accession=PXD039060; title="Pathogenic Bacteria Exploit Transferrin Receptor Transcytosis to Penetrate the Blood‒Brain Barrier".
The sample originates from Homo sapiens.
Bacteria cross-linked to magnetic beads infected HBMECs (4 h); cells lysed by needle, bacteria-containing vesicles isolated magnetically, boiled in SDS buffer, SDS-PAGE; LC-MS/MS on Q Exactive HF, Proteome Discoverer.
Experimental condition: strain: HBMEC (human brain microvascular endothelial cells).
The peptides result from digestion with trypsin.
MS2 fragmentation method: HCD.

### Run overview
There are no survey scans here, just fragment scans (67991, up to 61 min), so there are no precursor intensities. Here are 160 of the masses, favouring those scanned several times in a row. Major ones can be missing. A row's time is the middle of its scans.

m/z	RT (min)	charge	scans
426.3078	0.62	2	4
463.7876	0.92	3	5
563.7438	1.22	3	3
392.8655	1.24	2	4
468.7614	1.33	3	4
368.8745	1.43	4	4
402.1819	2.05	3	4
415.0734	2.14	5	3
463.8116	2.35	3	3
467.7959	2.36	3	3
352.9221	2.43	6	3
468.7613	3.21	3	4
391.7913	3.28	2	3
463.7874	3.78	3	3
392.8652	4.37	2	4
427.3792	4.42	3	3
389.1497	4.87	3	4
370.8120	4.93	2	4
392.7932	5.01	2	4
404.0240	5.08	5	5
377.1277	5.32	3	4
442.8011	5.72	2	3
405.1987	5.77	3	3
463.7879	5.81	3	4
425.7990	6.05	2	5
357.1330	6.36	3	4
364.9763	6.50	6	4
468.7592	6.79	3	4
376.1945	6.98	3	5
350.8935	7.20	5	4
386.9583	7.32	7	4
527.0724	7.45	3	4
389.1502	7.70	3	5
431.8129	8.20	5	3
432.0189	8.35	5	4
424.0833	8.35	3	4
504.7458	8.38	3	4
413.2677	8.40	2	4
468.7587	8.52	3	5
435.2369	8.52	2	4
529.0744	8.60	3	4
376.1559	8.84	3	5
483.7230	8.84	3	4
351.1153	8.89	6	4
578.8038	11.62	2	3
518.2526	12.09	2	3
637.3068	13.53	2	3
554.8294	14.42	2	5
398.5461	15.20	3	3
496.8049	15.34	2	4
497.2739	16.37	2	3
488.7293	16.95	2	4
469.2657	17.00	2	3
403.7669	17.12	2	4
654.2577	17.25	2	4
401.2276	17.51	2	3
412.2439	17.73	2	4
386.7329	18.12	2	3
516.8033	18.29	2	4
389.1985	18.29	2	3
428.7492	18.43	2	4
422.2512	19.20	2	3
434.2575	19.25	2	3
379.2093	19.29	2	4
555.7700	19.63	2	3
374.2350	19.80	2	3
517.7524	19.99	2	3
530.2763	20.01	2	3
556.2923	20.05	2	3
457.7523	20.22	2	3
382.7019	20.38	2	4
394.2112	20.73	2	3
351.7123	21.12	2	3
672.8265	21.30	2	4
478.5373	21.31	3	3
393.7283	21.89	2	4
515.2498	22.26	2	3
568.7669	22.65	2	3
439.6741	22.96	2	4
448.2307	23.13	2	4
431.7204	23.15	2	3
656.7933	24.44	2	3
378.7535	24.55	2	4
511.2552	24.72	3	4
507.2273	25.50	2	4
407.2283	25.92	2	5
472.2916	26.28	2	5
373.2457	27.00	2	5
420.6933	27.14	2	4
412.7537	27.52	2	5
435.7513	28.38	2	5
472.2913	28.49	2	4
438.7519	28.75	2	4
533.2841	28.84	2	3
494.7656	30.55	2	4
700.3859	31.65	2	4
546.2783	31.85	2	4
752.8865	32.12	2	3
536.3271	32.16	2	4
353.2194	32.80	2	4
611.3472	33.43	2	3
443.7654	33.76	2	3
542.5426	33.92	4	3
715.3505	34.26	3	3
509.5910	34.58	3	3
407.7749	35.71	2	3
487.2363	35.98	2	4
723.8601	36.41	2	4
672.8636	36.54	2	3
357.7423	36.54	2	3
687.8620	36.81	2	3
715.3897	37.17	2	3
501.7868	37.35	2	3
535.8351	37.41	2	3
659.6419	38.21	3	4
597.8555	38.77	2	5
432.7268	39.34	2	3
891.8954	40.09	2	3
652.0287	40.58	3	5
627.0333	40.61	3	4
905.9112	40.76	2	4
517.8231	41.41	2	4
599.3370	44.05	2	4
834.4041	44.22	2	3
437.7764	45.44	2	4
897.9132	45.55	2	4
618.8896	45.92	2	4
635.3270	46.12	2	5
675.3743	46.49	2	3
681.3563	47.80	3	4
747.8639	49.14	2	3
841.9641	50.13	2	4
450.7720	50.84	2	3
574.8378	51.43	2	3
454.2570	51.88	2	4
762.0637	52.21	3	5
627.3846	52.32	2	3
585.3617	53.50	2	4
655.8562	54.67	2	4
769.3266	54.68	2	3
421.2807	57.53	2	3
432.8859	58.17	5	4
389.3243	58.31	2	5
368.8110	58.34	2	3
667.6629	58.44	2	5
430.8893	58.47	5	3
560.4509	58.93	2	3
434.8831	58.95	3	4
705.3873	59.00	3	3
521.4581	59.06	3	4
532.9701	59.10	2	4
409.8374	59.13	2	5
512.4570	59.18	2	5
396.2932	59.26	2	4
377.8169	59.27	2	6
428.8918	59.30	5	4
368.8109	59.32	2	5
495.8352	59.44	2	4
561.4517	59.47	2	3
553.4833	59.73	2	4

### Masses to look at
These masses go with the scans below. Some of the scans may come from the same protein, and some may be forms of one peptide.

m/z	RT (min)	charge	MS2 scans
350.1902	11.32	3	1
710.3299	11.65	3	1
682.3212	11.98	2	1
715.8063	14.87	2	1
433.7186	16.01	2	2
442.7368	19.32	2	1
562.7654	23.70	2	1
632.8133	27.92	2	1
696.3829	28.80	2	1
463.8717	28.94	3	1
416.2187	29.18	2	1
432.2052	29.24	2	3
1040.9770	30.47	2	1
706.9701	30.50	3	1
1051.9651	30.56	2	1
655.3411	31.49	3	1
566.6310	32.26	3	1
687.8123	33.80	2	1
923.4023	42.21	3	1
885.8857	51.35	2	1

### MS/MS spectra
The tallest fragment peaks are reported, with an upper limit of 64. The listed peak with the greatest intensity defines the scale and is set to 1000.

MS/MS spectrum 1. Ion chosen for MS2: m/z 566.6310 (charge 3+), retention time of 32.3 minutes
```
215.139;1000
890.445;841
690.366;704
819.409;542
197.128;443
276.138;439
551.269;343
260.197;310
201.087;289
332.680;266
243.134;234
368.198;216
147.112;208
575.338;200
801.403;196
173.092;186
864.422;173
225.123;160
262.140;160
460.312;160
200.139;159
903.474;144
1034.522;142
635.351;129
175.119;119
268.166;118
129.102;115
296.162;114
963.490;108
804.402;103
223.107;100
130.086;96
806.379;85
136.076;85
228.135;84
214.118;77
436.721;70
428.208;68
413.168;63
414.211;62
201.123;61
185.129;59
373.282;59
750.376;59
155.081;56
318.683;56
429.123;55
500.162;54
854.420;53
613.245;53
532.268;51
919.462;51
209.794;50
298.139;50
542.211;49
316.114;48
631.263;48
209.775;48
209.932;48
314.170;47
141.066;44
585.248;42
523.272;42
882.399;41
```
Putative IDs:
  RGEAHLAVNDFELAR, almost certain
Identified fragments:
```
215.139;1000 <n/a>
890.445;841 <n/a>
690.366;704 <n/a>
819.409;542 <n/a>
197.128;443 <n/a>
276.138;439 <b5^2>
551.269;343 <b5>
260.197;310 <n/a>
201.087;289 <n/a>
332.680;266 <b6^2>
243.134;234 <n/a>
368.198;216 <b7^2>
147.112;208 <n/a>
575.338;200 <n/a>
801.403;196 <n/a>
173.092;186 <n/a>
864.422;173 <y7>
225.123;160 <n/a>
262.140;160 <n/a>
460.312;160 <n/a>
200.139;159 <n/a>
903.474;144 <n/a>
1034.522;142 <y9>
635.351;129 <y5>
175.119;119 <y1>
268.166;118 <n/a>
129.102;115 <n/a>
296.162;114 <internal-ELA-H2O>
963.490;108 <y8>
804.402;103 <n/a>
223.107;100 <n/a>
130.086;96 <n/a>
806.379;85 <n/a>
136.076;85 <n/a>
228.135;84 <n/a>
214.118;77 <n/a>
436.721;70 <n/a>
428.208;68 <n/a>
413.168;63 <n/a>
414.211;62 <b4>
201.123;61 <n/a>
185.129;59 <n/a>
373.282;59 <n/a>
750.376;59 <y6>
155.081;56 <n/a>
318.683;56 <n/a>
429.123;55 <n/a>
500.162;54 <n/a>
854.420;53 <n/a>
613.245;53 <n/a>
532.268;51 <b10^2>
919.462;51 <n/a>
209.794;50 <n/a>
298.139;50 <n/a>
542.211;49 <n/a>
316.114;48 <n/a>
631.263;48 <n/a>
209.775;48 <n/a>
209.932;48 <n/a>
314.170;47 <internal-ELA>
141.066;44 <n/a>
585.248;42 <n/a>
523.272;42 <a5>
882.399;41 <n/a>
```

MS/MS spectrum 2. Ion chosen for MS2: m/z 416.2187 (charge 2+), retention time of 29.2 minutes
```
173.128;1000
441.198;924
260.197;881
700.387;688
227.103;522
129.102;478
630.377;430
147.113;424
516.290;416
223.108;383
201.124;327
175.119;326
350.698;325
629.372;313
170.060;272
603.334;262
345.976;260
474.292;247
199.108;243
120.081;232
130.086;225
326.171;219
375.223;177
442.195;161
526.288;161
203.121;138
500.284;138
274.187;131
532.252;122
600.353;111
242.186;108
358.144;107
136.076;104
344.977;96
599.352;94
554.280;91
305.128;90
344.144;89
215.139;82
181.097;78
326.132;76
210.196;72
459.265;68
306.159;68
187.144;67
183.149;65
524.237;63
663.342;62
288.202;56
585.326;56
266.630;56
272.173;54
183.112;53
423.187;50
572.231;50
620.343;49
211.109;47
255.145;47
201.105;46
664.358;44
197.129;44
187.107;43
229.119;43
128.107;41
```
Putative IDs:
  MPEVDLK, almost certain
Identified fragments:
```
173.128;1000 <n/a>
441.198;924 <internal-PEVD>
260.197;881 <y2>
700.387;688 <y6>
227.103;522 <n/a>
129.102;478 <y1-H2O>
630.377;430 <n/a>
147.113;424 <y1>
516.290;416 <n/a>
223.108;383 <n/a>
201.124;327 <n/a>
175.119;326 <n/a>
350.698;325 <y6^2>
629.372;313 <n/a>
170.060;272 <n/a>
603.334;262 <y5>
345.976;260 <n/a>
474.292;247 <y4>
199.108;243 <n/a>
120.081;232 <n/a>
130.086;225 <y1-NH3>
326.171;219 <internal-PEV>
375.223;177 <y3>
442.195;161 <n/a>
526.288;161 <n/a>
203.121;138 <n/a>
500.284;138 <n/a>
274.187;131 <n/a>
532.252;122 <n/a>
600.353;111 <n/a>
242.186;108 <y2-H2O>
358.144;107 <b3>
136.076;104 <n/a>
344.977;96 <n/a>
599.352;94 <n/a>
554.280;91 <internal-PEVDL>
305.128;90 <n/a>
344.144;89 <internal-EVD>
215.139;82 <n/a>
181.097;78 <n/a>
326.132;76 <internal-EVD-H2O>
210.196;72 <n/a>
459.265;68 <n/a>
306.159;68 <n/a>
187.144;67 <n/a>
183.149;65 <n/a>
524.237;63 <n/a>
663.342;62 <n/a>
288.202;56 <n/a>
585.326;56 <y5-H2O>
266.630;56 <n/a>
272.173;54 <n/a>
183.112;53 <n/a>
423.187;50 <n/a>
572.231;50 <n/a>
620.343;49 <n/a>
211.109;47 <n/a>
255.145;47 <n/a>
201.105;46 <a2>
664.358;44 <n/a>
197.129;44 <n/a>
187.107;43 <n/a>
229.119;43 <n/a>
128.107;41 <n/a>
```

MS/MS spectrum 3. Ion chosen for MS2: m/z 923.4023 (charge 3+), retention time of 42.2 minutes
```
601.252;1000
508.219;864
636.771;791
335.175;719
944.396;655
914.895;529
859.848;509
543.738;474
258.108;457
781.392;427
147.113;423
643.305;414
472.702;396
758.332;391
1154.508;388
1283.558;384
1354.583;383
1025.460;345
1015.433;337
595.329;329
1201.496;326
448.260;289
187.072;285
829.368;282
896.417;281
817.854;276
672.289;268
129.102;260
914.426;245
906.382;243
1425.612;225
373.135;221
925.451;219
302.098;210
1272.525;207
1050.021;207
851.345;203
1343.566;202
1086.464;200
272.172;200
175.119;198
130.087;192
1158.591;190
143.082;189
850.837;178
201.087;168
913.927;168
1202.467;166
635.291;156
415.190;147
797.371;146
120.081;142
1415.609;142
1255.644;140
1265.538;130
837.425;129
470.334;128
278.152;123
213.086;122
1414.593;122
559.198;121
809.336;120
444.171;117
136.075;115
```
Putative IDs:
  REEEVDADAADAAAAEEEDGEFLGMK, almost certain
Identified fragments:
```
601.252;1000 <b11^2>
508.219;864 <b9^2>
636.771;791 <b12^2>
335.175;719 <y3>
944.396;655 <b8>
914.895;529 <n/a>
859.848;509 <n/a>
543.738;474 <b10^2>
258.108;457 <internal-ADA>
781.392;427 <y7>
147.113;423 <y1>
643.305;414 <b5>
472.702;396 <b8^2>
758.332;391 <b6>
1154.508;388 <y10>
1283.558;384 <n/a>
1354.583;383 <y12>
1025.460;345 <y9>
1015.433;337 <b9>
595.329;329 <y5>
1201.496;326 <b11>
448.260;289 <y4>
187.072;285 <internal-DA>
829.368;282 <b7>
896.417;281 <y8>
817.854;276 <n/a>
672.289;268 <b13^2>
129.102;260 <y1-H2O>
914.426;245 <n/a>
906.382;243 <n/a>
1425.612;225 <y13>
373.135;221 <internal-DADA>
925.451;219 <n/a>
302.098;210 <internal-DAD>
1272.525;207 <b12>
1050.021;207 <n/a>
851.345;203 <n/a>
1343.566;202 <b13>
1086.464;200 <b10>
272.172;200 <n/a>
175.119;198 <n/a>
130.087;192 <y1-NH3>
1158.591;190 <n/a>
143.082;189 <internal-AA>
850.837;178 <n/a>
201.087;168 <internal-AE>
913.927;168 <n/a>
1202.467;166 <n/a>
635.291;156 <n/a>
415.190;147 <b3>
797.371;146 <n/a>
120.081;142 <imm(F)>
1415.609;142 <n/a>
1255.644;140 <n/a>
1265.538;130 <y11-H2O>
837.425;129 <n/a>
470.334;128 <n/a>
278.152;123 <y2>
213.086;122 <n/a>
1414.593;122 <n/a>
559.198;121 <n/a>
809.336;120 <n/a>
444.171;117 <n/a>
136.075;115 <n/a>
```

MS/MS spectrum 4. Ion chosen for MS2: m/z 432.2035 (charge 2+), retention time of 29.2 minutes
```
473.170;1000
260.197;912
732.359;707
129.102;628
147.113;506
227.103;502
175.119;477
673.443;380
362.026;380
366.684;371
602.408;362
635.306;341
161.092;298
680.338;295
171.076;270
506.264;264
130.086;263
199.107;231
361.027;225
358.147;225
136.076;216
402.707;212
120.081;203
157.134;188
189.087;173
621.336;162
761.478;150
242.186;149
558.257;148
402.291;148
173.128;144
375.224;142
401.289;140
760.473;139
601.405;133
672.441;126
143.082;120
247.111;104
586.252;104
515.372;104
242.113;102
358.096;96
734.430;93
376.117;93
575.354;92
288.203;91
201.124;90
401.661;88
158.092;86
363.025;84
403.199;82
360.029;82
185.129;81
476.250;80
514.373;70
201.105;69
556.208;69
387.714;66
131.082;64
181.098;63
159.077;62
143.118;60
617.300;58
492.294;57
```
Putative IDs:
  MPEMDLK, almost certain
Identified fragments:
```
473.170;1000 <internal-PEMD>
260.197;912 <y2>
732.359;707 <y6>
129.102;628 <y1-H2O>
147.113;506 <y1>
227.103;502 <n/a>
175.119;477 <n/a>
673.443;380 <n/a>
362.026;380 <n/a>
366.684;371 <y6^2>
602.408;362 <n/a>
635.306;341 <y5>
161.092;298 <n/a>
680.338;295 <n/a>
171.076;270 <n/a>
506.264;264 <y4>
130.086;263 <y1-NH3>
199.107;231 <n/a>
361.027;225 <n/a>
358.147;225 <b3>
136.076;216 <n/a>
402.707;212 <n/a>
120.081;203 <n/a>
157.134;188 <n/a>
189.087;173 <n/a>
621.336;162 <n/a>
761.478;150 <n/a>
242.186;149 <y2-H2O>
558.257;148 <n/a>
402.291;148 <n/a>
173.128;144 <n/a>
375.224;142 <y3>
401.289;140 <n/a>
760.473;139 <n/a>
601.405;133 <n/a>
672.441;126 <n/a>
143.082;120 <n/a>
247.111;104 <n/a>
586.252;104 <internal-PEMDL>
515.372;104 <n/a>
242.113;102 <n/a>
358.096;96 <n/a>
734.430;93 <n/a>
376.117;93 <internal-EMD>
575.354;92 <n/a>
288.203;91 <n/a>
201.124;90 <n/a>
401.661;88 <n/a>
158.092;86 <n/a>
363.025;84 <n/a>
403.199;82 <n/a>
360.029;82 <n/a>
185.129;81 <n/a>
476.250;80 <n/a>
514.373;70 <n/a>
201.105;69 <a2>
556.208;69 <n/a>
387.714;66 <n/a>
131.082;64 <n/a>
181.098;63 <n/a>
159.077;62 <n/a>
143.118;60 <n/a>
617.300;58 <y5-H2O>
492.294;57 <n/a>
```

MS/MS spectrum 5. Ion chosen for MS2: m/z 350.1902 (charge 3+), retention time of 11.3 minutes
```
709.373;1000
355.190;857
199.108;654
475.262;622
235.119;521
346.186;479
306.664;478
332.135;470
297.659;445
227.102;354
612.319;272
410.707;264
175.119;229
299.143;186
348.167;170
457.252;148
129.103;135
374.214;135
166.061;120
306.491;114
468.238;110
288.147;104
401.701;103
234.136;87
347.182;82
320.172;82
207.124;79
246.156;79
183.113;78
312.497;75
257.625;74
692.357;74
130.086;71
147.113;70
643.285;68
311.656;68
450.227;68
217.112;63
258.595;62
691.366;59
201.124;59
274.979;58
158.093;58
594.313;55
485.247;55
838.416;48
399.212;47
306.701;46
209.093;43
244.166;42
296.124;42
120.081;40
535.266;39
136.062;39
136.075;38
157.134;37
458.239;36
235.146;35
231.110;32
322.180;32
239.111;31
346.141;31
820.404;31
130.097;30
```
Putative IDs:
  IPEPHTQAR, almost certain
Identified fragments:
```
709.373;1000 <y6>
355.190;857 <y6^2>
199.108;654 <internal-PE-CO>
475.262;622 <y4>
235.119;521 <internal-PH>
346.186;479 <y6-H2O^2>
306.664;478 <y5^2>
332.135;470 <n/a>
297.659;445 <y5-H2O^2>
227.102;354 <internal-PE>
612.319;272 <y5>
410.707;264 <y7-H2O^2>
175.119;229 <y1>
299.143;186 <n/a>
348.167;170 <n/a>
457.252;148 <y4-H2O>
129.103;135 <n/a>
374.214;135 <y3>
166.061;120 <n/a>
306.491;114 <n/a>
468.238;110 <y8^2>
288.147;104 <n/a>
401.701;103 <n/a>
234.136;87 <n/a>
347.182;82 <n/a>
320.172;82 <n/a>
207.124;79 <internal-PH-CO>
246.156;79 <y2>
183.113;78 <n/a>
312.497;75 <y8^3>
257.625;74 <n/a>
692.357;74 <n/a>
130.086;71 <n/a>
147.113;70 <n/a>
643.285;68 <n/a>
311.656;68 <n/a>
450.227;68 <n/a>
217.112;63 <n/a>
258.595;62 <n/a>
691.366;59 <y6-H2O>
201.124;59 <n/a>
274.979;58 <n/a>
158.093;58 <y1-NH3>
594.313;55 <y5-H2O>
485.247;55 <n/a>
838.416;48 <y7>
399.212;47 <n/a>
306.701;46 <n/a>
209.093;43 <internal-PE-H2O>
244.166;42 <n/a>
296.124;42 <n/a>
120.081;40 <n/a>
535.266;39 <n/a>
136.062;39 <n/a>
136.075;38 <n/a>
157.134;37 <n/a>
458.239;36 <y4-NH3>
235.146;35 <n/a>
231.110;32 <n/a>
322.180;32 <n/a>
239.111;31 <internal-HT>
346.141;31 <n/a>
820.404;31 <y7-H2O>
130.097;30 <n/a>
```

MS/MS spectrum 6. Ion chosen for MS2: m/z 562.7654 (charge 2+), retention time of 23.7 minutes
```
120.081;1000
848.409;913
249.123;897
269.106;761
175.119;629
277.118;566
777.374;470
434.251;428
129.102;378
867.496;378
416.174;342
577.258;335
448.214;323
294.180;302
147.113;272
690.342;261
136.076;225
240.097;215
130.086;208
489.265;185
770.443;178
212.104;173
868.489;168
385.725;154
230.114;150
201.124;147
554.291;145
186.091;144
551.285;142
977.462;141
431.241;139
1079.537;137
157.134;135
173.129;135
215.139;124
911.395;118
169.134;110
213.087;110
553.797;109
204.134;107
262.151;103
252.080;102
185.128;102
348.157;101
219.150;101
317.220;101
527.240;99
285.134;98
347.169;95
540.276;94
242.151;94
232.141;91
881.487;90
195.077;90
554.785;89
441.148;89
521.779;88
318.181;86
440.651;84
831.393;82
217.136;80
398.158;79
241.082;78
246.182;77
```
Putative IDs:
  FEASIETGDR, almost certain
Identified fragments:
```
120.081;1000 <imm(F)>
848.409;913 <y8>
249.123;897 <a2>
269.106;761 <n/a>
175.119;629 <y1>
277.118;566 <b2>
777.374;470 <y7>
434.251;428 <n/a>
129.102;378 <n/a>
867.496;378 <n/a>
416.174;342 <n/a>
577.258;335 <y5>
448.214;323 <y4>
294.180;302 <n/a>
147.113;272 <n/a>
690.342;261 <y6>
136.076;225 <n/a>
240.097;215 <n/a>
130.086;208 <n/a>
489.265;185 <n/a>
770.443;178 <n/a>
212.104;173 <n/a>
868.489;168 <n/a>
385.725;154 <n/a>
230.114;150 <n/a>
201.124;147 <internal-SI>
554.291;145 <n/a>
186.091;144 <n/a>
551.285;142 <n/a>
977.462;141 <y9>
431.241;139 <n/a>
1079.537;137 <n/a>
157.134;135 <n/a>
173.129;135 <internal-SI-CO>
215.139;124 <n/a>
911.395;118 <n/a>
169.134;110 <n/a>
213.087;110 <n/a>
553.797;109 <n/a>
204.134;107 <n/a>
262.151;103 <n/a>
252.080;102 <n/a>
185.128;102 <n/a>
348.157;101 <b3>
219.150;101 <n/a>
317.220;101 <n/a>
527.240;99 <n/a>
285.134;98 <n/a>
347.169;95 <y3>
540.276;94 <n/a>
242.151;94 <n/a>
232.141;91 <n/a>
881.487;90 <n/a>
195.077;90 <n/a>
554.785;89 <n/a>
441.148;89 <n/a>
521.779;88 <n/a>
318.181;86 <n/a>
440.651;84 <n/a>
831.393;82 <n/a>
217.136;80 <n/a>
398.158;79 <n/a>
241.082;78 <n/a>
246.182;77 <n/a>
```

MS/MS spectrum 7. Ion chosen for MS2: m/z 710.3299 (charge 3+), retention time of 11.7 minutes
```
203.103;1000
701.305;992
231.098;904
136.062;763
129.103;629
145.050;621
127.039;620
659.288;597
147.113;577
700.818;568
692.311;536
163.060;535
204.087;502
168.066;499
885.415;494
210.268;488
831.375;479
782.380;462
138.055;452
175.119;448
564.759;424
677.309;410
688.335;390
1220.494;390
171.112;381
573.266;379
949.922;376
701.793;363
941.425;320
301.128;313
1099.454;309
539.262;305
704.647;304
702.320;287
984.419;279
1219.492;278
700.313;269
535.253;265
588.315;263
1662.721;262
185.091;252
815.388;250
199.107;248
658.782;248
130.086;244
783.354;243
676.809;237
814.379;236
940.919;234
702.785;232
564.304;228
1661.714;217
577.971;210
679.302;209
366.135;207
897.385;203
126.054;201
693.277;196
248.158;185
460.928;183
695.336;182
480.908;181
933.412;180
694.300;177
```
Putative IDs:
  TEEGLKDKEDSDSMTNTTK, highly likely
Identified fragments:
```
203.103;1000 <a2>
701.305;992 <n/a>
231.098;904 <b2>
136.062;763 <n/a>
129.103;629 <y1-H2O>
145.050;621 <n/a>
127.039;620 <n/a>
659.288;597 <n/a>
147.113;577 <y1>
700.818;568 <n/a>
692.311;536 <n/a>
163.060;535 <n/a>
204.087;502 <n/a>
168.066;499 <n/a>
885.415;494 <y16^2>
210.268;488 <n/a>
831.375;479 <n/a>
782.380;462 <y7>
138.055;452 <n/a>
175.119;448 <n/a>
564.759;424 <b10-NH3^2>
677.309;410 <n/a>
688.335;390 <n/a>
1220.494;390 <n/a>
171.112;381 <n/a>
573.266;379 <b10^2>
949.922;376 <y17^2>
701.793;363 <n/a>
941.425;320 <y17-NH3^2>
301.128;313 <n/a>
1099.454;309 <y10>
539.262;305 <n/a>
704.647;304 <p-NH3^3>
702.320;287 <n/a>
984.419;279 <y9>
1219.492;278 <n/a>
700.313;269 <n/a>
535.253;265 <n/a>
588.315;263 <n/a>
1662.721;262 <n/a>
185.091;252 <n/a>
815.388;250 <n/a>
199.107;248 <n/a>
658.782;248 <n/a>
130.086;244 <y1-NH3>
783.354;243 <n/a>
676.809;237 <n/a>
814.379;236 <n/a>
940.919;234 <y17-H2O^2>
702.785;232 <n/a>
564.304;228 <y5>
1661.714;217 <n/a>
577.971;210 <n/a>
679.302;209 <n/a>
366.135;207 <n/a>
897.385;203 <y8>
126.054;201 <n/a>
693.277;196 <n/a>
248.158;185 <y2>
460.928;183 <n/a>
695.336;182 <y6>
480.908;181 <n/a>
933.412;180 <n/a>
694.300;177 <n/a>
```

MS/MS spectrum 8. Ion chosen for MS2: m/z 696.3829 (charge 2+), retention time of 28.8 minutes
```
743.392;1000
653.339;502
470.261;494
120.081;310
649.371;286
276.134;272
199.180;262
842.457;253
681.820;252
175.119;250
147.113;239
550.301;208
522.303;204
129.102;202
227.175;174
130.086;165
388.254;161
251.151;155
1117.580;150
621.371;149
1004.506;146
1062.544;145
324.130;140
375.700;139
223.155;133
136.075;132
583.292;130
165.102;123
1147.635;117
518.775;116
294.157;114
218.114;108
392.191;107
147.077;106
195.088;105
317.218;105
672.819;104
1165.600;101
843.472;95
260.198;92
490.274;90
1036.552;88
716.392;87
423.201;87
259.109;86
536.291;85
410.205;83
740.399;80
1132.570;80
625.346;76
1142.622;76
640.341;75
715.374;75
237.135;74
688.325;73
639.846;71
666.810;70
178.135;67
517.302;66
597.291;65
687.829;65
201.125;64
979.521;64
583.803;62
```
Putative IDs:
  LLEGHVPEEAGLK, almost certain
Identified fragments:
```
743.392;1000 <y7>
653.339;502 <n/a>
470.261;494 <n/a>
120.081;310 <n/a>
649.371;286 <b6>
276.134;272 <n/a>
199.180;262 <a2>
842.457;253 <y8>
681.820;252 <n/a>
175.119;250 <n/a>
147.113;239 <y1>
550.301;208 <b5>
522.303;204 <a5>
129.102;202 <y1-H2O>
227.175;174 <b2>
130.086;165 <y1-NH3>
388.254;161 <y4>
251.151;155 <n/a>
1117.580;150 <n/a>
621.371;149 <a6>
1004.506;146 <b9>
1062.544;145 <n/a>
324.130;140 <internal-EGH>
375.700;139 <n/a>
223.155;133 <n/a>
136.075;132 <n/a>
583.292;130 <y11^2>
165.102;123 <n/a>
1147.635;117 <n/a>
518.775;116 <y10^2>
294.157;114 <internal-GHV>
218.114;108 <n/a>
392.191;107 <n/a>
147.077;106 <n/a>
195.088;105 <n/a>
317.218;105 <y3>
672.819;104 <n/a>
1165.600;101 <y11>
843.472;95 <n/a>
260.198;92 <y2>
490.274;90 <n/a>
1036.552;88 <y10>
716.392;87 <n/a>
423.201;87 <internal-EGHV>
259.109;86 <n/a>
536.291;85 <n/a>
410.205;83 <n/a>
740.399;80 <n/a>
1132.570;80 <b11>
625.346;76 <n/a>
1142.622;76 <n/a>
640.341;75 <n/a>
715.374;75 <n/a>
237.135;74 <n/a>
688.325;73 <n/a>
639.846;71 <y12^2>
666.810;70 <n/a>
178.135;67 <n/a>
517.302;66 <y5>
597.291;65 <internal-PEEAGL>
687.829;65 <n/a>
201.125;64 <n/a>
979.521;64 <y9>
583.803;62 <n/a>
```

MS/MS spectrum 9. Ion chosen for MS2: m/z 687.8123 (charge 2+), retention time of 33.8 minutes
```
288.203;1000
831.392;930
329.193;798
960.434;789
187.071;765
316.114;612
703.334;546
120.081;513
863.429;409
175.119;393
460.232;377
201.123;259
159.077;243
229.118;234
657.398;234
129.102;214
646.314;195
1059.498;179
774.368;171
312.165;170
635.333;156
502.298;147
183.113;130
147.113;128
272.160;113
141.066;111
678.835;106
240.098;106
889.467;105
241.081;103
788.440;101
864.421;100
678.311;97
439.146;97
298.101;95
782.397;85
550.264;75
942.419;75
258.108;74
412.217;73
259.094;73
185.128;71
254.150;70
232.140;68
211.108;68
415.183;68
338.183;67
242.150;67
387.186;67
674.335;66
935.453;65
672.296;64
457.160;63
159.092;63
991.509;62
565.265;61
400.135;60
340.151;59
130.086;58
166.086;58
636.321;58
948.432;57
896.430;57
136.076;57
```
Putative IDs:
  GEEVEGAGWMPGR, almost certain
Identified fragments:
```
288.203;1000 <n/a>
831.392;930 <y8>
329.193;798 <y3>
960.434;789 <y9>
187.071;765 <b2>
316.114;612 <b3>
703.334;546 <y6>
120.081;513 <n/a>
863.429;409 <n/a>
175.119;393 <y1>
460.232;377 <y4>
201.123;259 <internal-EV-CO>
159.077;243 <a2>
229.118;234 <internal-EV>
657.398;234 <n/a>
129.102;214 <n/a>
646.314;195 <y5>
1059.498;179 <y10>
774.368;171 <y7>
312.165;170 <y3-NH3>
635.333;156 <n/a>
502.298;147 <n/a>
183.113;130 <n/a>
147.113;128 <n/a>
272.160;113 <n/a>
141.066;111 <n/a>
678.835;106 <n/a>
240.098;106 <internal-EGA-H2O>
889.467;105 <n/a>
241.081;103 <internal-EE-H2O>
788.440;101 <n/a>
864.421;100 <n/a>
678.311;97 <n/a>
439.146;97 <n/a>
298.101;95 <b3-H2O>
782.397;85 <n/a>
550.264;75 <n/a>
942.419;75 <y9-H2O>
258.108;74 <internal-EGA>
412.217;73 <n/a>
259.094;73 <internal-EE>
185.128;71 <n/a>
254.150;70 <n/a>
232.140;68 <y2>
211.108;68 <internal-EV-H2O>
415.183;68 <b4>
338.183;67 <n/a>
242.150;67 <n/a>
387.186;67 <a4>
674.335;66 <n/a>
935.453;65 <n/a>
672.296;64 <n/a>
457.160;63 <n/a>
159.092;63 <imm(W)>
991.509;62 <n/a>
565.265;61 <n/a>
400.135;60 <n/a>
340.151;59 <n/a>
130.086;58 <n/a>
166.086;58 <n/a>
636.321;58 <n/a>
948.432;57 <n/a>
896.430;57 <n/a>
136.076;57 <n/a>
```

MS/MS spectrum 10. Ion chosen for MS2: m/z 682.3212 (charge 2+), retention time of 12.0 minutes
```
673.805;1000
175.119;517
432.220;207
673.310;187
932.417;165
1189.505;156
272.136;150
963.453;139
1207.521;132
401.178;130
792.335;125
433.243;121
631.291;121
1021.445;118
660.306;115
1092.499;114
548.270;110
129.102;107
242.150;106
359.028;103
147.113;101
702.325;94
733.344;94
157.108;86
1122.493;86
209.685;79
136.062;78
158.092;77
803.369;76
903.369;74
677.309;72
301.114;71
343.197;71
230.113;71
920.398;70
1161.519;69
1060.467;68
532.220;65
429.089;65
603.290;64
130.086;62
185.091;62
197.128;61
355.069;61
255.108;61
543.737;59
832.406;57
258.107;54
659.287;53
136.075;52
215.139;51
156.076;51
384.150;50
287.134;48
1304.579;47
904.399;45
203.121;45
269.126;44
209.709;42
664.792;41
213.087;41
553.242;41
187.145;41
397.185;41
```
Putative IDs:
  RDEMVATEQER, almost certain
Identified fragments:
```
673.805;1000 <p-NH3^2>
175.119;517 <y1>
432.220;207 <y3>
673.310;187 <p-H2O^2>
932.417;165 <b8>
1189.505;156 <b10>
272.136;150 <b2>
963.453;139 <y8>
1207.521;132 <y10>
401.178;130 <b3>
792.335;125 <n/a>
433.243;121 <n/a>
631.291;121 <b5>
1021.445;118 <n/a>
660.306;115 <n/a>
1092.499;114 <y9>
548.270;110 <n/a>
129.102;107 <n/a>
242.150;106 <n/a>
359.028;103 <n/a>
147.113;101 <n/a>
702.325;94 <b6>
733.344;94 <y6>
157.108;86 <y1-H2O>
1122.493;86 <n/a>
209.685;79 <n/a>
136.062;78 <n/a>
158.092;77 <y1-NH3>
803.369;76 <b7>
903.369;74 <n/a>
677.309;72 <n/a>
301.114;71 <n/a>
343.197;71 <n/a>
230.113;71 <internal-EQ-CO>
920.398;70 <n/a>
1161.519;69 <a10>
1060.467;68 <b9>
532.220;65 <b4>
429.089;65 <n/a>
603.290;64 <a5>
130.086;62 <n/a>
185.091;62 <n/a>
197.128;61 <n/a>
355.069;61 <n/a>
255.108;61 <b2-NH3>
543.737;59 <n/a>
832.406;57 <y7>
258.107;54 <internal-EQ>
659.287;53 <n/a>
136.075;52 <n/a>
215.139;51 <n/a>
156.076;51 <n/a>
384.150;50 <b3-NH3>
287.134;48 <y2-NH3>
1304.579;47 <n/a>
904.399;45 <n/a>
203.121;45 <n/a>
269.126;44 <n/a>
209.709;42 <n/a>
664.792;41 <n/a>
213.087;41 <n/a>
553.242;41 <n/a>
187.145;41 <n/a>
397.185;41 <n/a>
```

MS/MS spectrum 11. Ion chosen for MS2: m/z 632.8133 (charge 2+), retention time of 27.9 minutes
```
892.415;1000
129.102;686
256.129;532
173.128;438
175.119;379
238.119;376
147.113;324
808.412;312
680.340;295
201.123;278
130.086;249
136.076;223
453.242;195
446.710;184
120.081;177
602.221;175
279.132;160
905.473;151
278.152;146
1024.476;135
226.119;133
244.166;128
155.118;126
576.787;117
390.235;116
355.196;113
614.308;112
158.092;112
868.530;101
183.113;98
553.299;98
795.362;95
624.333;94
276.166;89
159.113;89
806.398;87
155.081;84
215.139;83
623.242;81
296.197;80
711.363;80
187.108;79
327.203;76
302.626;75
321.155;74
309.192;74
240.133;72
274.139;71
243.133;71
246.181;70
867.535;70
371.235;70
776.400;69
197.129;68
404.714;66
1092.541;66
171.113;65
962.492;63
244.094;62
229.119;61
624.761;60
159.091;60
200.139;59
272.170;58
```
Putative IDs:
  ATTVPDFQETR, almost certain
Identified fragments:
```
892.415;1000 <y7>
129.102;686 <n/a>
256.129;532 <b3-H2O>
173.128;438 <n/a>
175.119;379 <y1>
238.119;376 <n/a>
147.113;324 <n/a>
808.412;312 <n/a>
680.340;295 <y5>
201.123;278 <n/a>
130.086;249 <n/a>
136.076;223 <n/a>
453.242;195 <n/a>
446.710;184 <y7^2>
120.081;177 <imm(F)>
602.221;175 <n/a>
279.132;160 <n/a>
905.473;151 <n/a>
278.152;146 <n/a>
1024.476;135 <n/a>
226.119;133 <n/a>
244.166;128 <n/a>
155.118;126 <n/a>
576.787;117 <n/a>
390.235;116 <n/a>
355.196;113 <b4-H2O>
614.308;112 <n/a>
158.092;112 <y1-NH3>
868.530;101 <n/a>
183.113;98 <n/a>
553.299;98 <n/a>
795.362;95 <y6>
624.333;94 <n/a>
276.166;89 <y2>
159.113;89 <n/a>
806.398;87 <n/a>
155.081;84 <b2-H2O>
215.139;83 <n/a>
623.242;81 <n/a>
296.197;80 <n/a>
711.363;80 <n/a>
187.108;79 <n/a>
327.203;76 <n/a>
302.626;75 <n/a>
321.155;74 <n/a>
309.192;74 <n/a>
240.133;72 <n/a>
274.139;71 <b3>
243.133;71 <n/a>
246.181;70 <n/a>
867.535;70 <n/a>
371.235;70 <n/a>
776.400;69 <n/a>
197.129;68 <n/a>
404.714;66 <n/a>
1092.541;66 <y9>
171.113;65 <n/a>
962.492;63 <n/a>
244.094;62 <n/a>
229.119;61 <n/a>
624.761;60 <n/a>
159.091;60 <n/a>
200.139;59 <n/a>
272.170;58 <n/a>
```

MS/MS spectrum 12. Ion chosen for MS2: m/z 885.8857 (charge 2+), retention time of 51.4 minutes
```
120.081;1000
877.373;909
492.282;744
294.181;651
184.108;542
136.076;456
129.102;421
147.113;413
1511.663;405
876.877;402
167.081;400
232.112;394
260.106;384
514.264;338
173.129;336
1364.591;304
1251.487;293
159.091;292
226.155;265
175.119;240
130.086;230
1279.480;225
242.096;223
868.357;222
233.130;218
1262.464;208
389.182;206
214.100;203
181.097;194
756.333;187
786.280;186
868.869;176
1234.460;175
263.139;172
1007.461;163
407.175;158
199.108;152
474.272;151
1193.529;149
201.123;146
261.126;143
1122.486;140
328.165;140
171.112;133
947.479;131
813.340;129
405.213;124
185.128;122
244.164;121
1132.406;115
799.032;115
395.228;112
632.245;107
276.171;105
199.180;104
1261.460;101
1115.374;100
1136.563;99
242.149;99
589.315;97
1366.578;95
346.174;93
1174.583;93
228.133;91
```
Putative IDs:
  QMFGNADMNTFPTFK + a sodium ion in place of a proton (+21.982 Da) (site open), highly likely
Identified fragments:
```
120.081;1000 <imm(F)>
877.373;909 <p-NH3^2>
492.282;744 <y4>
294.181;651 <y2>
184.108;542 <n/a>
136.076;456 <n/a>
129.102;421 <y1-H2O>
147.113;413 <y1>
1511.663;405 <y13>
876.877;402 <p-H2O^2>
167.081;400 <n/a>
232.112;394 <a2>
260.106;384 <b2>
514.264;338 <n/a>
173.129;336 <n/a>
1364.591;304 <y12>
1251.487;293 <a11>
159.091;292 <n/a>
226.155;265 <n/a>
175.119;240 <n/a>
130.086;230 <y1-NH3>
1279.480;225 <b11>
242.096;223 <b2-H2O>
868.357;222 <n/a>
233.130;218 <n/a>
1262.464;208 <b11-NH3>
389.182;206 <n/a>
214.100;203 <n/a>
181.097;194 <internal-PT-H2O>
756.333;187 <y13^2>
786.280;186 <b7>
868.869;176 <n/a>
1234.460;175 <n/a>
263.139;172 <n/a>
1007.461;163 <n/a>
407.175;158 <b3>
199.108;152 <internal-PT>
474.272;151 <y4-H2O>
1193.529;149 <y10>
201.123;146 <n/a>
261.126;143 <n/a>
1122.486;140 <y9>
328.165;140 <internal-TFP-H2O>
171.112;133 <internal-PT-CO>
947.479;131 <n/a>
813.340;129 <y14-NH3^2>
405.213;124 <n/a>
185.128;122 <n/a>
244.164;121 <n/a>
1132.406;115 <b10>
799.032;115 <n/a>
395.228;112 <y3>
632.245;107 <b6-NH3>
276.171;105 <y2-H2O>
199.180;104 <n/a>
1261.460;101 <b11-H2O>
1115.374;100 <n/a>
1136.563;99 <n/a>
242.149;99 <n/a>
589.315;97 <n/a>
1366.578;95 <n/a>
346.174;93 <internal-TFP>
1174.583;93 <n/a>
228.133;91 <n/a>
```

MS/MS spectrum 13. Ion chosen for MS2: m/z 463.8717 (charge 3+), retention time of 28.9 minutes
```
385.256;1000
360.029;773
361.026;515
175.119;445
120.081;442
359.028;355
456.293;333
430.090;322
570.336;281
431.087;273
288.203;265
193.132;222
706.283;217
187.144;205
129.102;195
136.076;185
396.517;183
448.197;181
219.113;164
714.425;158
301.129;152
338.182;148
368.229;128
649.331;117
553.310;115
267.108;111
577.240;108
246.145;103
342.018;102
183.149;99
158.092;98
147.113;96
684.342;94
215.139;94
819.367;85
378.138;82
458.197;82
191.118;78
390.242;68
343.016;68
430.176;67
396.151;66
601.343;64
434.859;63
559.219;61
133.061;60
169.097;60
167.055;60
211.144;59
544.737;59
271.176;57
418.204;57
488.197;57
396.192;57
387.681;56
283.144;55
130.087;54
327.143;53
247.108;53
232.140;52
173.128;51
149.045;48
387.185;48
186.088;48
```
Putative IDs:
  SDVLVEYQGEGR, carrying a calcium ion in place of two protons (+37.947 Da) at an undetermined site, about even
Identified fragments:
```
385.256;1000 <n/a>
360.029;773 <n/a>
361.026;515 <n/a>
175.119;445 <y1>
120.081;442 <n/a>
359.028;355 <n/a>
456.293;333 <n/a>
430.090;322 <n/a>
570.336;281 <n/a>
431.087;273 <n/a>
288.203;265 <n/a>
193.132;222 <n/a>
706.283;217 <n/a>
187.144;205 <n/a>
129.102;195 <n/a>
136.076;185 <imm(Y)>
396.517;183 <y10^3>
448.197;181 <n/a>
219.113;164 <n/a>
714.425;158 <n/a>
301.129;152 <n/a>
338.182;148 <n/a>
368.229;128 <n/a>
649.331;117 <n/a>
553.310;115 <n/a>
267.108;111 <n/a>
577.240;108 <n/a>
246.145;103 <n/a>
342.018;102 <n/a>
183.149;99 <n/a>
158.092;98 <y1-NH3>
147.113;96 <n/a>
684.342;94 <n/a>
215.139;94 <n/a>
819.367;85 <n/a>
378.138;82 <n/a>
458.197;82 <p-NH3^3>
191.118;78 <n/a>
390.242;68 <n/a>
343.016;68 <n/a>
430.176;67 <n/a>
396.151;66 <n/a>
601.343;64 <n/a>
434.859;63 <y11^3>
559.219;61 <n/a>
133.061;60 <n/a>
169.097;60 <n/a>
167.055;60 <n/a>
211.144;59 <n/a>
544.737;59 <y9^2>
271.176;57 <n/a>
418.204;57 <y4>
488.197;57 <y8^2>
396.192;57 <n/a>
387.681;56 <n/a>
283.144;55 <n/a>
130.087;54 <n/a>
327.143;53 <n/a>
247.108;53 <n/a>
232.140;52 <y2>
173.128;51 <n/a>
149.045;48 <n/a>
387.185;48 <n/a>
186.088;48 <n/a>
```

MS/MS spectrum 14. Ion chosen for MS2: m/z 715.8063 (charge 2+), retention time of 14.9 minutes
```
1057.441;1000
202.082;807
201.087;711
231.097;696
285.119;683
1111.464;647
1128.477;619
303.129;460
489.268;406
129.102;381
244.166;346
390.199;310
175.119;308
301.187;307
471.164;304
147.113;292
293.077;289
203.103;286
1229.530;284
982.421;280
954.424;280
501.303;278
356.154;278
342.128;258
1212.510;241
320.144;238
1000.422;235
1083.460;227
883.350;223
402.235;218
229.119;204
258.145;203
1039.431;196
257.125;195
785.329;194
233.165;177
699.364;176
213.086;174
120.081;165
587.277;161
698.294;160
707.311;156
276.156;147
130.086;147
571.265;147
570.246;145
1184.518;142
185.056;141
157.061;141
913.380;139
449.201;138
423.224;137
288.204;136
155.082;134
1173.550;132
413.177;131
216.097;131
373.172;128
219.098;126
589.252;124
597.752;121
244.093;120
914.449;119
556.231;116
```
Putative IDs:
  SNTAGSQSQVETEA + a sodium ion in place of a proton (+21.982 Da) (site open), highly likely
Identified fragments:
```
1057.441;1000 <y10>
202.082;807 <b2>
201.087;711 <y2-H2O>
231.097;696 <internal-TE>
285.119;683 <b3-H2O>
1111.464;647 <b11>
1128.477;619 <y11>
303.129;460 <b3>
489.268;406 <n/a>
129.102;381 <n/a>
244.166;346 <n/a>
390.199;310 <n/a>
175.119;308 <n/a>
301.187;307 <n/a>
471.164;304 <y4>
147.113;292 <n/a>
293.077;289 <n/a>
203.103;286 <internal-TE-CO>
1229.530;284 <y12>
982.421;280 <y9-H2O>
954.424;280 <n/a>
501.303;278 <n/a>
356.154;278 <b4-H2O>
342.128;258 <n/a>
1212.510;241 <b12>
320.144;238 <y3>
1000.422;235 <y9>
1083.460;227 <a11>
883.350;223 <n/a>
402.235;218 <n/a>
229.119;204 <n/a>
258.145;203 <n/a>
1039.431;196 <y10-H2O>
257.125;195 <n/a>
785.329;194 <y7>
233.165;177 <n/a>
699.364;176 <n/a>
213.086;174 <internal-TE-H2O>
120.081;165 <n/a>
587.277;161 <n/a>
698.294;160 <y6>
707.311;156 <n/a>
276.156;147 <n/a>
130.086;147 <n/a>
571.265;147 <n/a>
570.246;145 <y5>
1184.518;142 <a12>
185.056;141 <b2-NH3>
157.061;141 <n/a>
913.380;139 <y8>
449.201;138 <n/a>
423.224;137 <n/a>
288.204;136 <n/a>
155.082;134 <n/a>
1173.550;132 <n/a>
413.177;131 <b5-H2O>
216.097;131 <internal-NT>
373.172;128 <n/a>
219.098;126 <y2>
589.252;124 <n/a>
597.752;121 <n/a>
244.093;120 <n/a>
914.449;119 <n/a>
556.231;116 <n/a>
```

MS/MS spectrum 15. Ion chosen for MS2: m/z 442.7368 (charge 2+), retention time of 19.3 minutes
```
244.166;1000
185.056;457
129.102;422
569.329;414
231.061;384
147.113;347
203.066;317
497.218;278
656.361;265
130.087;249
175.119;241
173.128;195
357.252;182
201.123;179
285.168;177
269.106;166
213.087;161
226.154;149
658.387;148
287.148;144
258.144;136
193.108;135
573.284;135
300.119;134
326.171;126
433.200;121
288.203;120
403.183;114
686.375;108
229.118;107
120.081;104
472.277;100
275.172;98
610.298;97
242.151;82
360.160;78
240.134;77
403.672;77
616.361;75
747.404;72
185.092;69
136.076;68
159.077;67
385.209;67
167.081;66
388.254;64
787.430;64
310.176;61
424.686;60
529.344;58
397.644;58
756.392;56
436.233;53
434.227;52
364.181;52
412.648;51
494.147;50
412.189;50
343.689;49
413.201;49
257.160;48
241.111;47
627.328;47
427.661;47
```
Putative IDs:
  HMLDLQK, almost certain
Identified fragments:
```
244.166;1000 <n/a>
185.056;457 <n/a>
129.102;422 <y1-H2O>
569.329;414 <n/a>
231.061;384 <n/a>
147.113;347 <y1>
203.066;317 <n/a>
497.218;278 <b4>
656.361;265 <n/a>
130.087;249 <y1-NH3>
175.119;241 <n/a>
173.128;195 <n/a>
357.252;182 <n/a>
201.123;179 <n/a>
285.168;177 <n/a>
269.106;166 <b2>
213.087;161 <n/a>
226.154;149 <n/a>
658.387;148 <n/a>
287.148;144 <n/a>
258.144;136 <y2-NH3>
193.108;135 <n/a>
573.284;135 <n/a>
300.119;134 <n/a>
326.171;126 <n/a>
433.200;121 <n/a>
288.203;120 <n/a>
403.183;114 <n/a>
686.375;108 <n/a>
229.118;107 <n/a>
120.081;104 <n/a>
472.277;100 <n/a>
275.172;98 <y2>
610.298;97 <b5>
242.151;82 <n/a>
360.160;78 <n/a>
240.134;77 <n/a>
403.672;77 <n/a>
616.361;75 <y5>
747.404;72 <y6>
185.092;69 <n/a>
136.076;68 <n/a>
159.077;67 <n/a>
385.209;67 <n/a>
167.081;66 <n/a>
388.254;64 <y3>
787.430;64 <n/a>
310.176;61 <n/a>
424.686;60 <n/a>
529.344;58 <n/a>
397.644;58 <n/a>
756.392;56 <n/a>
436.233;53 <n/a>
434.227;52 <p-NH3^2>
364.181;52 <b3-H2O>
412.648;51 <n/a>
494.147;50 <n/a>
412.189;50 <n/a>
343.689;49 <n/a>
413.201;49 <n/a>
257.160;48 <y2-H2O>
241.111;47 <a2>
627.328;47 <n/a>
427.661;47 <n/a>
```

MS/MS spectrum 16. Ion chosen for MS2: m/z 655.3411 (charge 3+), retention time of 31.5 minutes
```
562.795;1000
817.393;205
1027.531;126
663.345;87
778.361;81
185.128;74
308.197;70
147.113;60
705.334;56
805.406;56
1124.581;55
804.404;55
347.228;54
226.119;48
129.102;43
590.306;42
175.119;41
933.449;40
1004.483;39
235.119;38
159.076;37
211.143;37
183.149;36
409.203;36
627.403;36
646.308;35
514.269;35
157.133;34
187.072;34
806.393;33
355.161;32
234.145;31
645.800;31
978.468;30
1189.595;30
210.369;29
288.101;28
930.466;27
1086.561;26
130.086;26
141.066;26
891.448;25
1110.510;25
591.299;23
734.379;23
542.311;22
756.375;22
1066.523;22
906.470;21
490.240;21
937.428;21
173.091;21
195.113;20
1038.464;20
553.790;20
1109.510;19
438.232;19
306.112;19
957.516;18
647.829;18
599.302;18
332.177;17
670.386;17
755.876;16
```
Putative IDs:
  IATPAPHSPWTAAPQYQK, highly likely
Identified fragments:
```
562.795;1000 <n/a>
817.393;205 <n/a>
1027.531;126 <n/a>
663.345;87 <y5>
778.361;81 <n/a>
185.128;74 <b2>
308.197;70 <n/a>
147.113;60 <y1>
705.334;56 <n/a>
805.406;56 <n/a>
1124.581;55 <n/a>
804.404;55 <n/a>
347.228;54 <n/a>
226.119;48 <n/a>
129.102;43 <y1-H2O>
590.306;42 <n/a>
175.119;41 <n/a>
933.449;40 <n/a>
1004.483;39 <n/a>
235.119;38 <n/a>
159.076;37 <n/a>
211.143;37 <n/a>
183.149;36 <n/a>
409.203;36 <n/a>
627.403;36 <n/a>
646.308;35 <n/a>
514.269;35 <n/a>
157.133;34 <a2>
187.072;34 <n/a>
806.393;33 <n/a>
355.161;32 <n/a>
234.145;31 <n/a>
645.800;31 <n/a>
978.468;30 <n/a>
1189.595;30 <y10>
210.369;29 <n/a>
288.101;28 <n/a>
930.466;27 <n/a>
1086.561;26 <n/a>
130.086;26 <y1-NH3>
141.066;26 <n/a>
891.448;25 <n/a>
1110.510;25 <n/a>
591.299;23 <n/a>
734.379;23 <y6>
542.311;22 <n/a>
756.375;22 <y13^2 isotope>
1066.523;22 <n/a>
906.470;21 <y8>
490.240;21 <n/a>
937.428;21 <n/a>
173.091;21 <n/a>
195.113;20 <n/a>
1038.464;20 <n/a>
553.790;20 <n/a>
1109.510;19 <n/a>
438.232;19 <y3>
306.112;19 <n/a>
957.516;18 <n/a>
647.829;18 <n/a>
599.302;18 <n/a>
332.177;17 <y5^2>
670.386;17 <n/a>
755.876;16 <y13^2>
```

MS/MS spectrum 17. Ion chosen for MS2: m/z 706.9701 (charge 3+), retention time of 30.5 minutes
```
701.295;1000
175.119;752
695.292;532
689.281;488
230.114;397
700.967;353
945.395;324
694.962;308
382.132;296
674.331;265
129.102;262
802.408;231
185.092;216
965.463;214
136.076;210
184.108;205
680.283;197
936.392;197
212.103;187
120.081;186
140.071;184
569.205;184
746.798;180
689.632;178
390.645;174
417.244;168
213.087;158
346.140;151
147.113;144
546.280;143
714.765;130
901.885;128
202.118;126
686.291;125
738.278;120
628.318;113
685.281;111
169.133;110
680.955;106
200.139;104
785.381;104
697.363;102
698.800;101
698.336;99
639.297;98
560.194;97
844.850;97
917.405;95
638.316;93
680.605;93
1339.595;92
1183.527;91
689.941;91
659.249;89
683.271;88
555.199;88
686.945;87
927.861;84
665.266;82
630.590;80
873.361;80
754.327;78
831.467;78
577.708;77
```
Putative IDs:
  QTSGGPVDASSEYQQELER and a calcium ion in place of two protons (+37.947 Da), position not fixed by the fragments, highly likely
Identified fragments:
```
701.295;1000 <p-NH3^3>
175.119;752 <y1>
695.292;532 <n/a>
689.281;488 <n/a>
230.114;397 <b2>
700.967;353 <p-H2O^3>
945.395;324 <y17^2>
694.962;308 <n/a>
382.132;296 <n/a>
674.331;265 <n/a>
129.102;262 <n/a>
802.408;231 <y6>
185.092;216 <n/a>
965.463;214 <y7>
136.076;210 <imm(Y)>
184.108;205 <n/a>
680.283;197 <n/a>
936.392;197 <y17-H2O^2>
212.103;187 <b2-H2O>
120.081;186 <n/a>
140.071;184 <n/a>
569.205;184 <n/a>
746.798;180 <y12^2>
689.632;178 <n/a>
390.645;174 <n/a>
417.244;168 <y3>
213.087;158 <b2-NH3>
346.140;151 <n/a>
147.113;144 <n/a>
546.280;143 <y4>
714.765;130 <n/a>
901.885;128 <y16^2>
202.118;126 <a2>
686.291;125 <n/a>
738.278;120 <y12-NH3^2>
628.318;113 <n/a>
685.281;111 <n/a>
169.133;110 <n/a>
680.955;106 <n/a>
200.139;104 <n/a>
785.381;104 <y6-NH3>
697.363;102 <n/a>
698.800;101 <n/a>
698.336;99 <n/a>
639.297;98 <n/a>
560.194;97 <n/a>
844.850;97 <y14^2>
917.405;95 <n/a>
638.316;93 <n/a>
680.605;93 <n/a>
1339.595;92 <y11>
1183.527;91 <n/a>
689.941;91 <n/a>
659.249;89 <n/a>
683.271;88 <n/a>
555.199;88 <n/a>
686.945;87 <n/a>
927.861;84 <n/a>
665.266;82 <n/a>
630.590;80 <n/a>
873.361;80 <y15^2>
754.327;78 <n/a>
831.467;78 <n/a>
577.708;77 <n/a>
```

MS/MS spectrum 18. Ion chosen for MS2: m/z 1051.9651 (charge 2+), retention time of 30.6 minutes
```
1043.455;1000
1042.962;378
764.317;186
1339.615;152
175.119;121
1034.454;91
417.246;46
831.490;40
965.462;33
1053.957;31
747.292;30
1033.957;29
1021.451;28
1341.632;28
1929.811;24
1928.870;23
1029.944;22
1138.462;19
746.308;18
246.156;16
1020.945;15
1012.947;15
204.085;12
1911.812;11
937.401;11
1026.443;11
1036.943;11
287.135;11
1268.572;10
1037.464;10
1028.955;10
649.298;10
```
Putative IDs:
  QTSGGPVDASSEYQQELER + a sodium ion in place of a proton (+21.982 Da) (site open), about even
Identified fragments:
```
1043.455;1000 <p-NH3^2>
1042.962;378 <p-H2O^2>
764.317;186 <b8>
1339.615;152 <y11>
175.119;121 <y1>
1034.454;91 <n/a>
417.246;46 <y3>
831.490;40 <n/a>
965.462;33 <y7>
1053.957;31 <n/a>
747.292;30 <b8-NH3>
1033.957;29 <n/a>
1021.451;28 <n/a>
1341.632;28 <n/a>
1929.811;24 <n/a>
1928.870;23 <n/a>
1029.944;22 <n/a>
1138.462;19 <b12>
746.308;18 <b8-H2O>
246.156;16 <n/a>
1020.945;15 <n/a>
1012.947;15 <n/a>
204.085;12 <n/a>
1911.812;11 <n/a>
937.401;11 <n/a>
1026.443;11 <n/a>
1036.943;11 <n/a>
287.135;11 <y2-NH3>
1268.572;10 <y10>
1037.464;10 <n/a>
1028.955;10 <n/a>
649.298;10 <n/a>
```

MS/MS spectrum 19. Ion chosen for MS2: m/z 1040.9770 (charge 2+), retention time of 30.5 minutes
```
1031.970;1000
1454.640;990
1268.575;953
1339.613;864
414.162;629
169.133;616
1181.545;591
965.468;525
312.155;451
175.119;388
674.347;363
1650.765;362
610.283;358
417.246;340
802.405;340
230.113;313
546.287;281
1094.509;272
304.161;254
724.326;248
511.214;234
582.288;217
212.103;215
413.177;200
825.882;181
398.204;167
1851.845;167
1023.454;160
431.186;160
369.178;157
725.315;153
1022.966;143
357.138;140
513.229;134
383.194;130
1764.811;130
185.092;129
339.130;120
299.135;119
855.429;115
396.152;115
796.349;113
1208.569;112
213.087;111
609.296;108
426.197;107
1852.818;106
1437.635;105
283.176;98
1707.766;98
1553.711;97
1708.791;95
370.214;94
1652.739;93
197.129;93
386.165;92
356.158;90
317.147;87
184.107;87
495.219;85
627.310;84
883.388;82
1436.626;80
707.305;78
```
Compared with scan 17, the neutral mass is about 37.95 Da lighter. The peaks in common include scan 17's b2, y1, y3, y4, y6, y7 and y11. Shifted by that mass, divided by the ion's charge: that scan's y14^2 to 825.88.
Putative IDs:
  QTSGGPVDASSEYQQELER, almost certain
Identified fragments:
```
1031.970;1000 <p-H2O^2>
1454.640;990 <y12>
1268.575;953 <y10>
1339.613;864 <y11>
414.162;629 <b5-NH3>
169.133;616 <internal-PV-CO>
1181.545;591 <y9>
965.468;525 <y7>
312.155;451 <internal-PVD>
175.119;388 <y1>
674.347;363 <y5>
1650.765;362 <y14>
610.283;358 <b7-NH3>
417.246;340 <y3>
802.405;340 <y6>
230.113;313 <b2>
546.287;281 <y4>
1094.509;272 <y8>
304.161;254 <y2>
724.326;248 <b8-H2O>
511.214;234 <b6-NH3>
582.288;217 <n/a>
212.103;215 <b2-H2O>
413.177;200 <b5-H2O>
825.882;181 <y14^2>
398.204;167 <n/a>
1851.845;167 <y17>
1023.454;160 <n/a>
431.186;160 <b5>
369.178;157 <internal-GPVD>
725.315;153 <b8-NH3>
1022.966;143 <n/a>
357.138;140 <b4-NH3>
513.229;134 <n/a>
383.194;130 <internal-PVDA>
1764.811;130 <y16>
185.092;129 <n/a>
339.130;120 <n/a>
299.135;119 <b3-H2O>
855.429;115 <n/a>
396.152;115 <n/a>
796.349;113 <b9-NH3>
1208.569;112 <n/a>
213.087;111 <b2-NH3>
609.296;108 <b7-H2O>
426.197;107 <n/a>
1852.818;106 <n/a>
1437.635;105 <y12-H2O isotope>
283.176;98 <n/a>
1707.766;98 <y15>
1553.711;97 <y13>
1708.791;95 <n/a>
370.214;94 <n/a>
1652.739;93 <n/a>
197.129;93 <internal-PV>
386.165;92 <internal-QQE>
356.158;90 <b4-H2O>
317.147;87 <b3>
184.107;87 <n/a>
495.219;85 <n/a>
627.310;84 <b7>
883.388;82 <b10-NH3>
1436.626;80 <y12-H2O>
707.305;78 <n/a>
```

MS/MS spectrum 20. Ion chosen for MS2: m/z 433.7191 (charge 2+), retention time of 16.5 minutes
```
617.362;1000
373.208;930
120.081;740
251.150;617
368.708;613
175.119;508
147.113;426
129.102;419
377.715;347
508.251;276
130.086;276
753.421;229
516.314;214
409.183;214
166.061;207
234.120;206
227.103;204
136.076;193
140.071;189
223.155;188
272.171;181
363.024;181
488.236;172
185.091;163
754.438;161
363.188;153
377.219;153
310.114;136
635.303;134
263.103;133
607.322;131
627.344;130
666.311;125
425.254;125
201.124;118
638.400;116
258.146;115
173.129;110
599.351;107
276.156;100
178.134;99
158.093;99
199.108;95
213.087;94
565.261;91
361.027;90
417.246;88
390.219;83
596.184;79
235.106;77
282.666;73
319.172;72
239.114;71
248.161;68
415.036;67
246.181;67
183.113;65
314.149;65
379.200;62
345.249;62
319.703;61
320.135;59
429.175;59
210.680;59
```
Putative IDs:
  LSTADMTK, almost certain
Identified fragments:
```
617.362;1000 <n/a>
373.208;930 <b4>
120.081;740 <n/a>
251.150;617 <n/a>
368.708;613 <n/a>
175.119;508 <n/a>
147.113;426 <y1>
129.102;419 <y1-H2O>
377.715;347 <n/a>
508.251;276 <n/a>
130.086;276 <y1-NH3>
753.421;229 <n/a>
516.314;214 <n/a>
409.183;214 <n/a>
166.061;207 <n/a>
234.120;206 <n/a>
227.103;204 <n/a>
136.076;193 <n/a>
140.071;189 <n/a>
223.155;188 <n/a>
272.171;181 <n/a>
363.024;181 <n/a>
488.236;172 <b5>
185.091;163 <n/a>
754.438;161 <n/a>
363.188;153 <n/a>
377.219;153 <n/a>
310.114;136 <n/a>
635.303;134 <n/a>
263.103;133 <n/a>
607.322;131 <n/a>
627.344;130 <n/a>
666.311;125 <y6>
425.254;125 <n/a>
201.124;118 <b2>
638.400;116 <n/a>
258.146;115 <n/a>
173.129;110 <a2>
599.351;107 <n/a>
276.156;100 <n/a>
178.134;99 <n/a>
158.093;99 <n/a>
199.108;95 <n/a>
213.087;94 <n/a>
565.261;91 <y5>
361.027;90 <n/a>
417.246;88 <n/a>
390.219;83 <n/a>
596.184;79 <n/a>
235.106;77 <n/a>
282.666;73 <n/a>
319.172;72 <n/a>
239.114;71 <n/a>
248.161;68 <y2>
415.036;67 <n/a>
246.181;67 <n/a>
183.113;65 <b2-H2O>
314.149;65 <n/a>
379.200;62 <y3>
345.249;62 <n/a>
319.703;61 <n/a>
320.135;59 <n/a>
429.175;59 <n/a>
210.680;59 <n/a>
```

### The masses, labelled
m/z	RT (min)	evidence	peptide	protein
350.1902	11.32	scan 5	IPEPHTQAR	AHNAK2
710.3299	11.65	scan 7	TEEGLKDKEDSDSMTNTTK	AHNAK2
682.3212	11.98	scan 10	RDEMVATEQER	ATP2A2
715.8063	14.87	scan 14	SNTAGSQSQVETEA and a sodium ion in place of a proton (+21.982 Da), position not fixed by the fragments	FKBP4
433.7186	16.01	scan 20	LSTADMTK	LAP3
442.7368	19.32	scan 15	HMLDLQK	SH3GLB2
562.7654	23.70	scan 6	FEASIETGDR	LAP3
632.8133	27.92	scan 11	ATTVPDFQETR	SH3GLB2
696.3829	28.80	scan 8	LLEGHVPEEAGLK	AHNAK2
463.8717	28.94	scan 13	SDVLVEYQGEGR and a calcium ion in place of two protons (+37.947 Da), position not fixed by the fragments (only a guess)	GNS, if the peptide is right
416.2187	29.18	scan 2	MPEVDLK	AHNAK2
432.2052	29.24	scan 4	MPEMDLK	AHNAK2
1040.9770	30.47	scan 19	QTSGGPVDASSEYQQELER	ATP5PF
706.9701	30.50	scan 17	QTSGGPVDASSEYQQELER and a calcium ion in place of two protons (+37.947 Da), position not fixed by the fragments	ATP5PF
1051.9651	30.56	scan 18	QTSGGPVDASSEYQQELER, carrying a sodium ion in place of a proton (+21.982 Da) at an undetermined site (only a guess)	ATP5PF, if the peptide is right
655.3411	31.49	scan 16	IATPAPHSPWTAAPQYQK	GNS
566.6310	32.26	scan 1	RGEAHLAVNDFELAR	FKBP4
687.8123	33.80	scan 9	GEEVEGAGWMPGR	AHNAK2
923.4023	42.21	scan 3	REEEVDADAADAAAAEEEDGEFLGMK	YIPF3
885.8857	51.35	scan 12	QMFGNADMNTFPTFK + a sodium ion in place of a proton (+21.982 Da) (site open)	ATP5PF

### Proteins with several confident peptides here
- Scans 1 and 14: 2 peptides of Peptidyl-prolyl cis-trans isomerase FKBP4 (FKBP4, Q02790). These scans cover residues 359-373 and 446-459 of its 459 residues.
- Scans 2, 4, 5, 7, 8 and 9: 6 peptides of Protein AHNAK2 (AHNAK2, Q8IVF2). These scans cover residues 529-541, 629-647, 2576-2582, 2741-2747, 3871-3883 and 5525-5533 of its 5795 residues.
- Scans 6 and 20: 2 peptides of Cytosol aminopeptidase (LAP3, P28838). These scans cover residues 27-34 and 419-428 of its 519 residues.
- Scans 11 and 15: 2 peptides of Endophilin-B2 (SH3GLB2, Q9NR46). These scans cover residues 186-196 and 270-276 of its 395 residues.
- Scans 12, 17 and 19: 2 peptides of ATP synthase peripheral stalk subunit F6, mitochondrial (ATP5PF, P18859). These scans cover residues 55-73 and 80-94 of its 108 residues. Scan 18 may belong here too.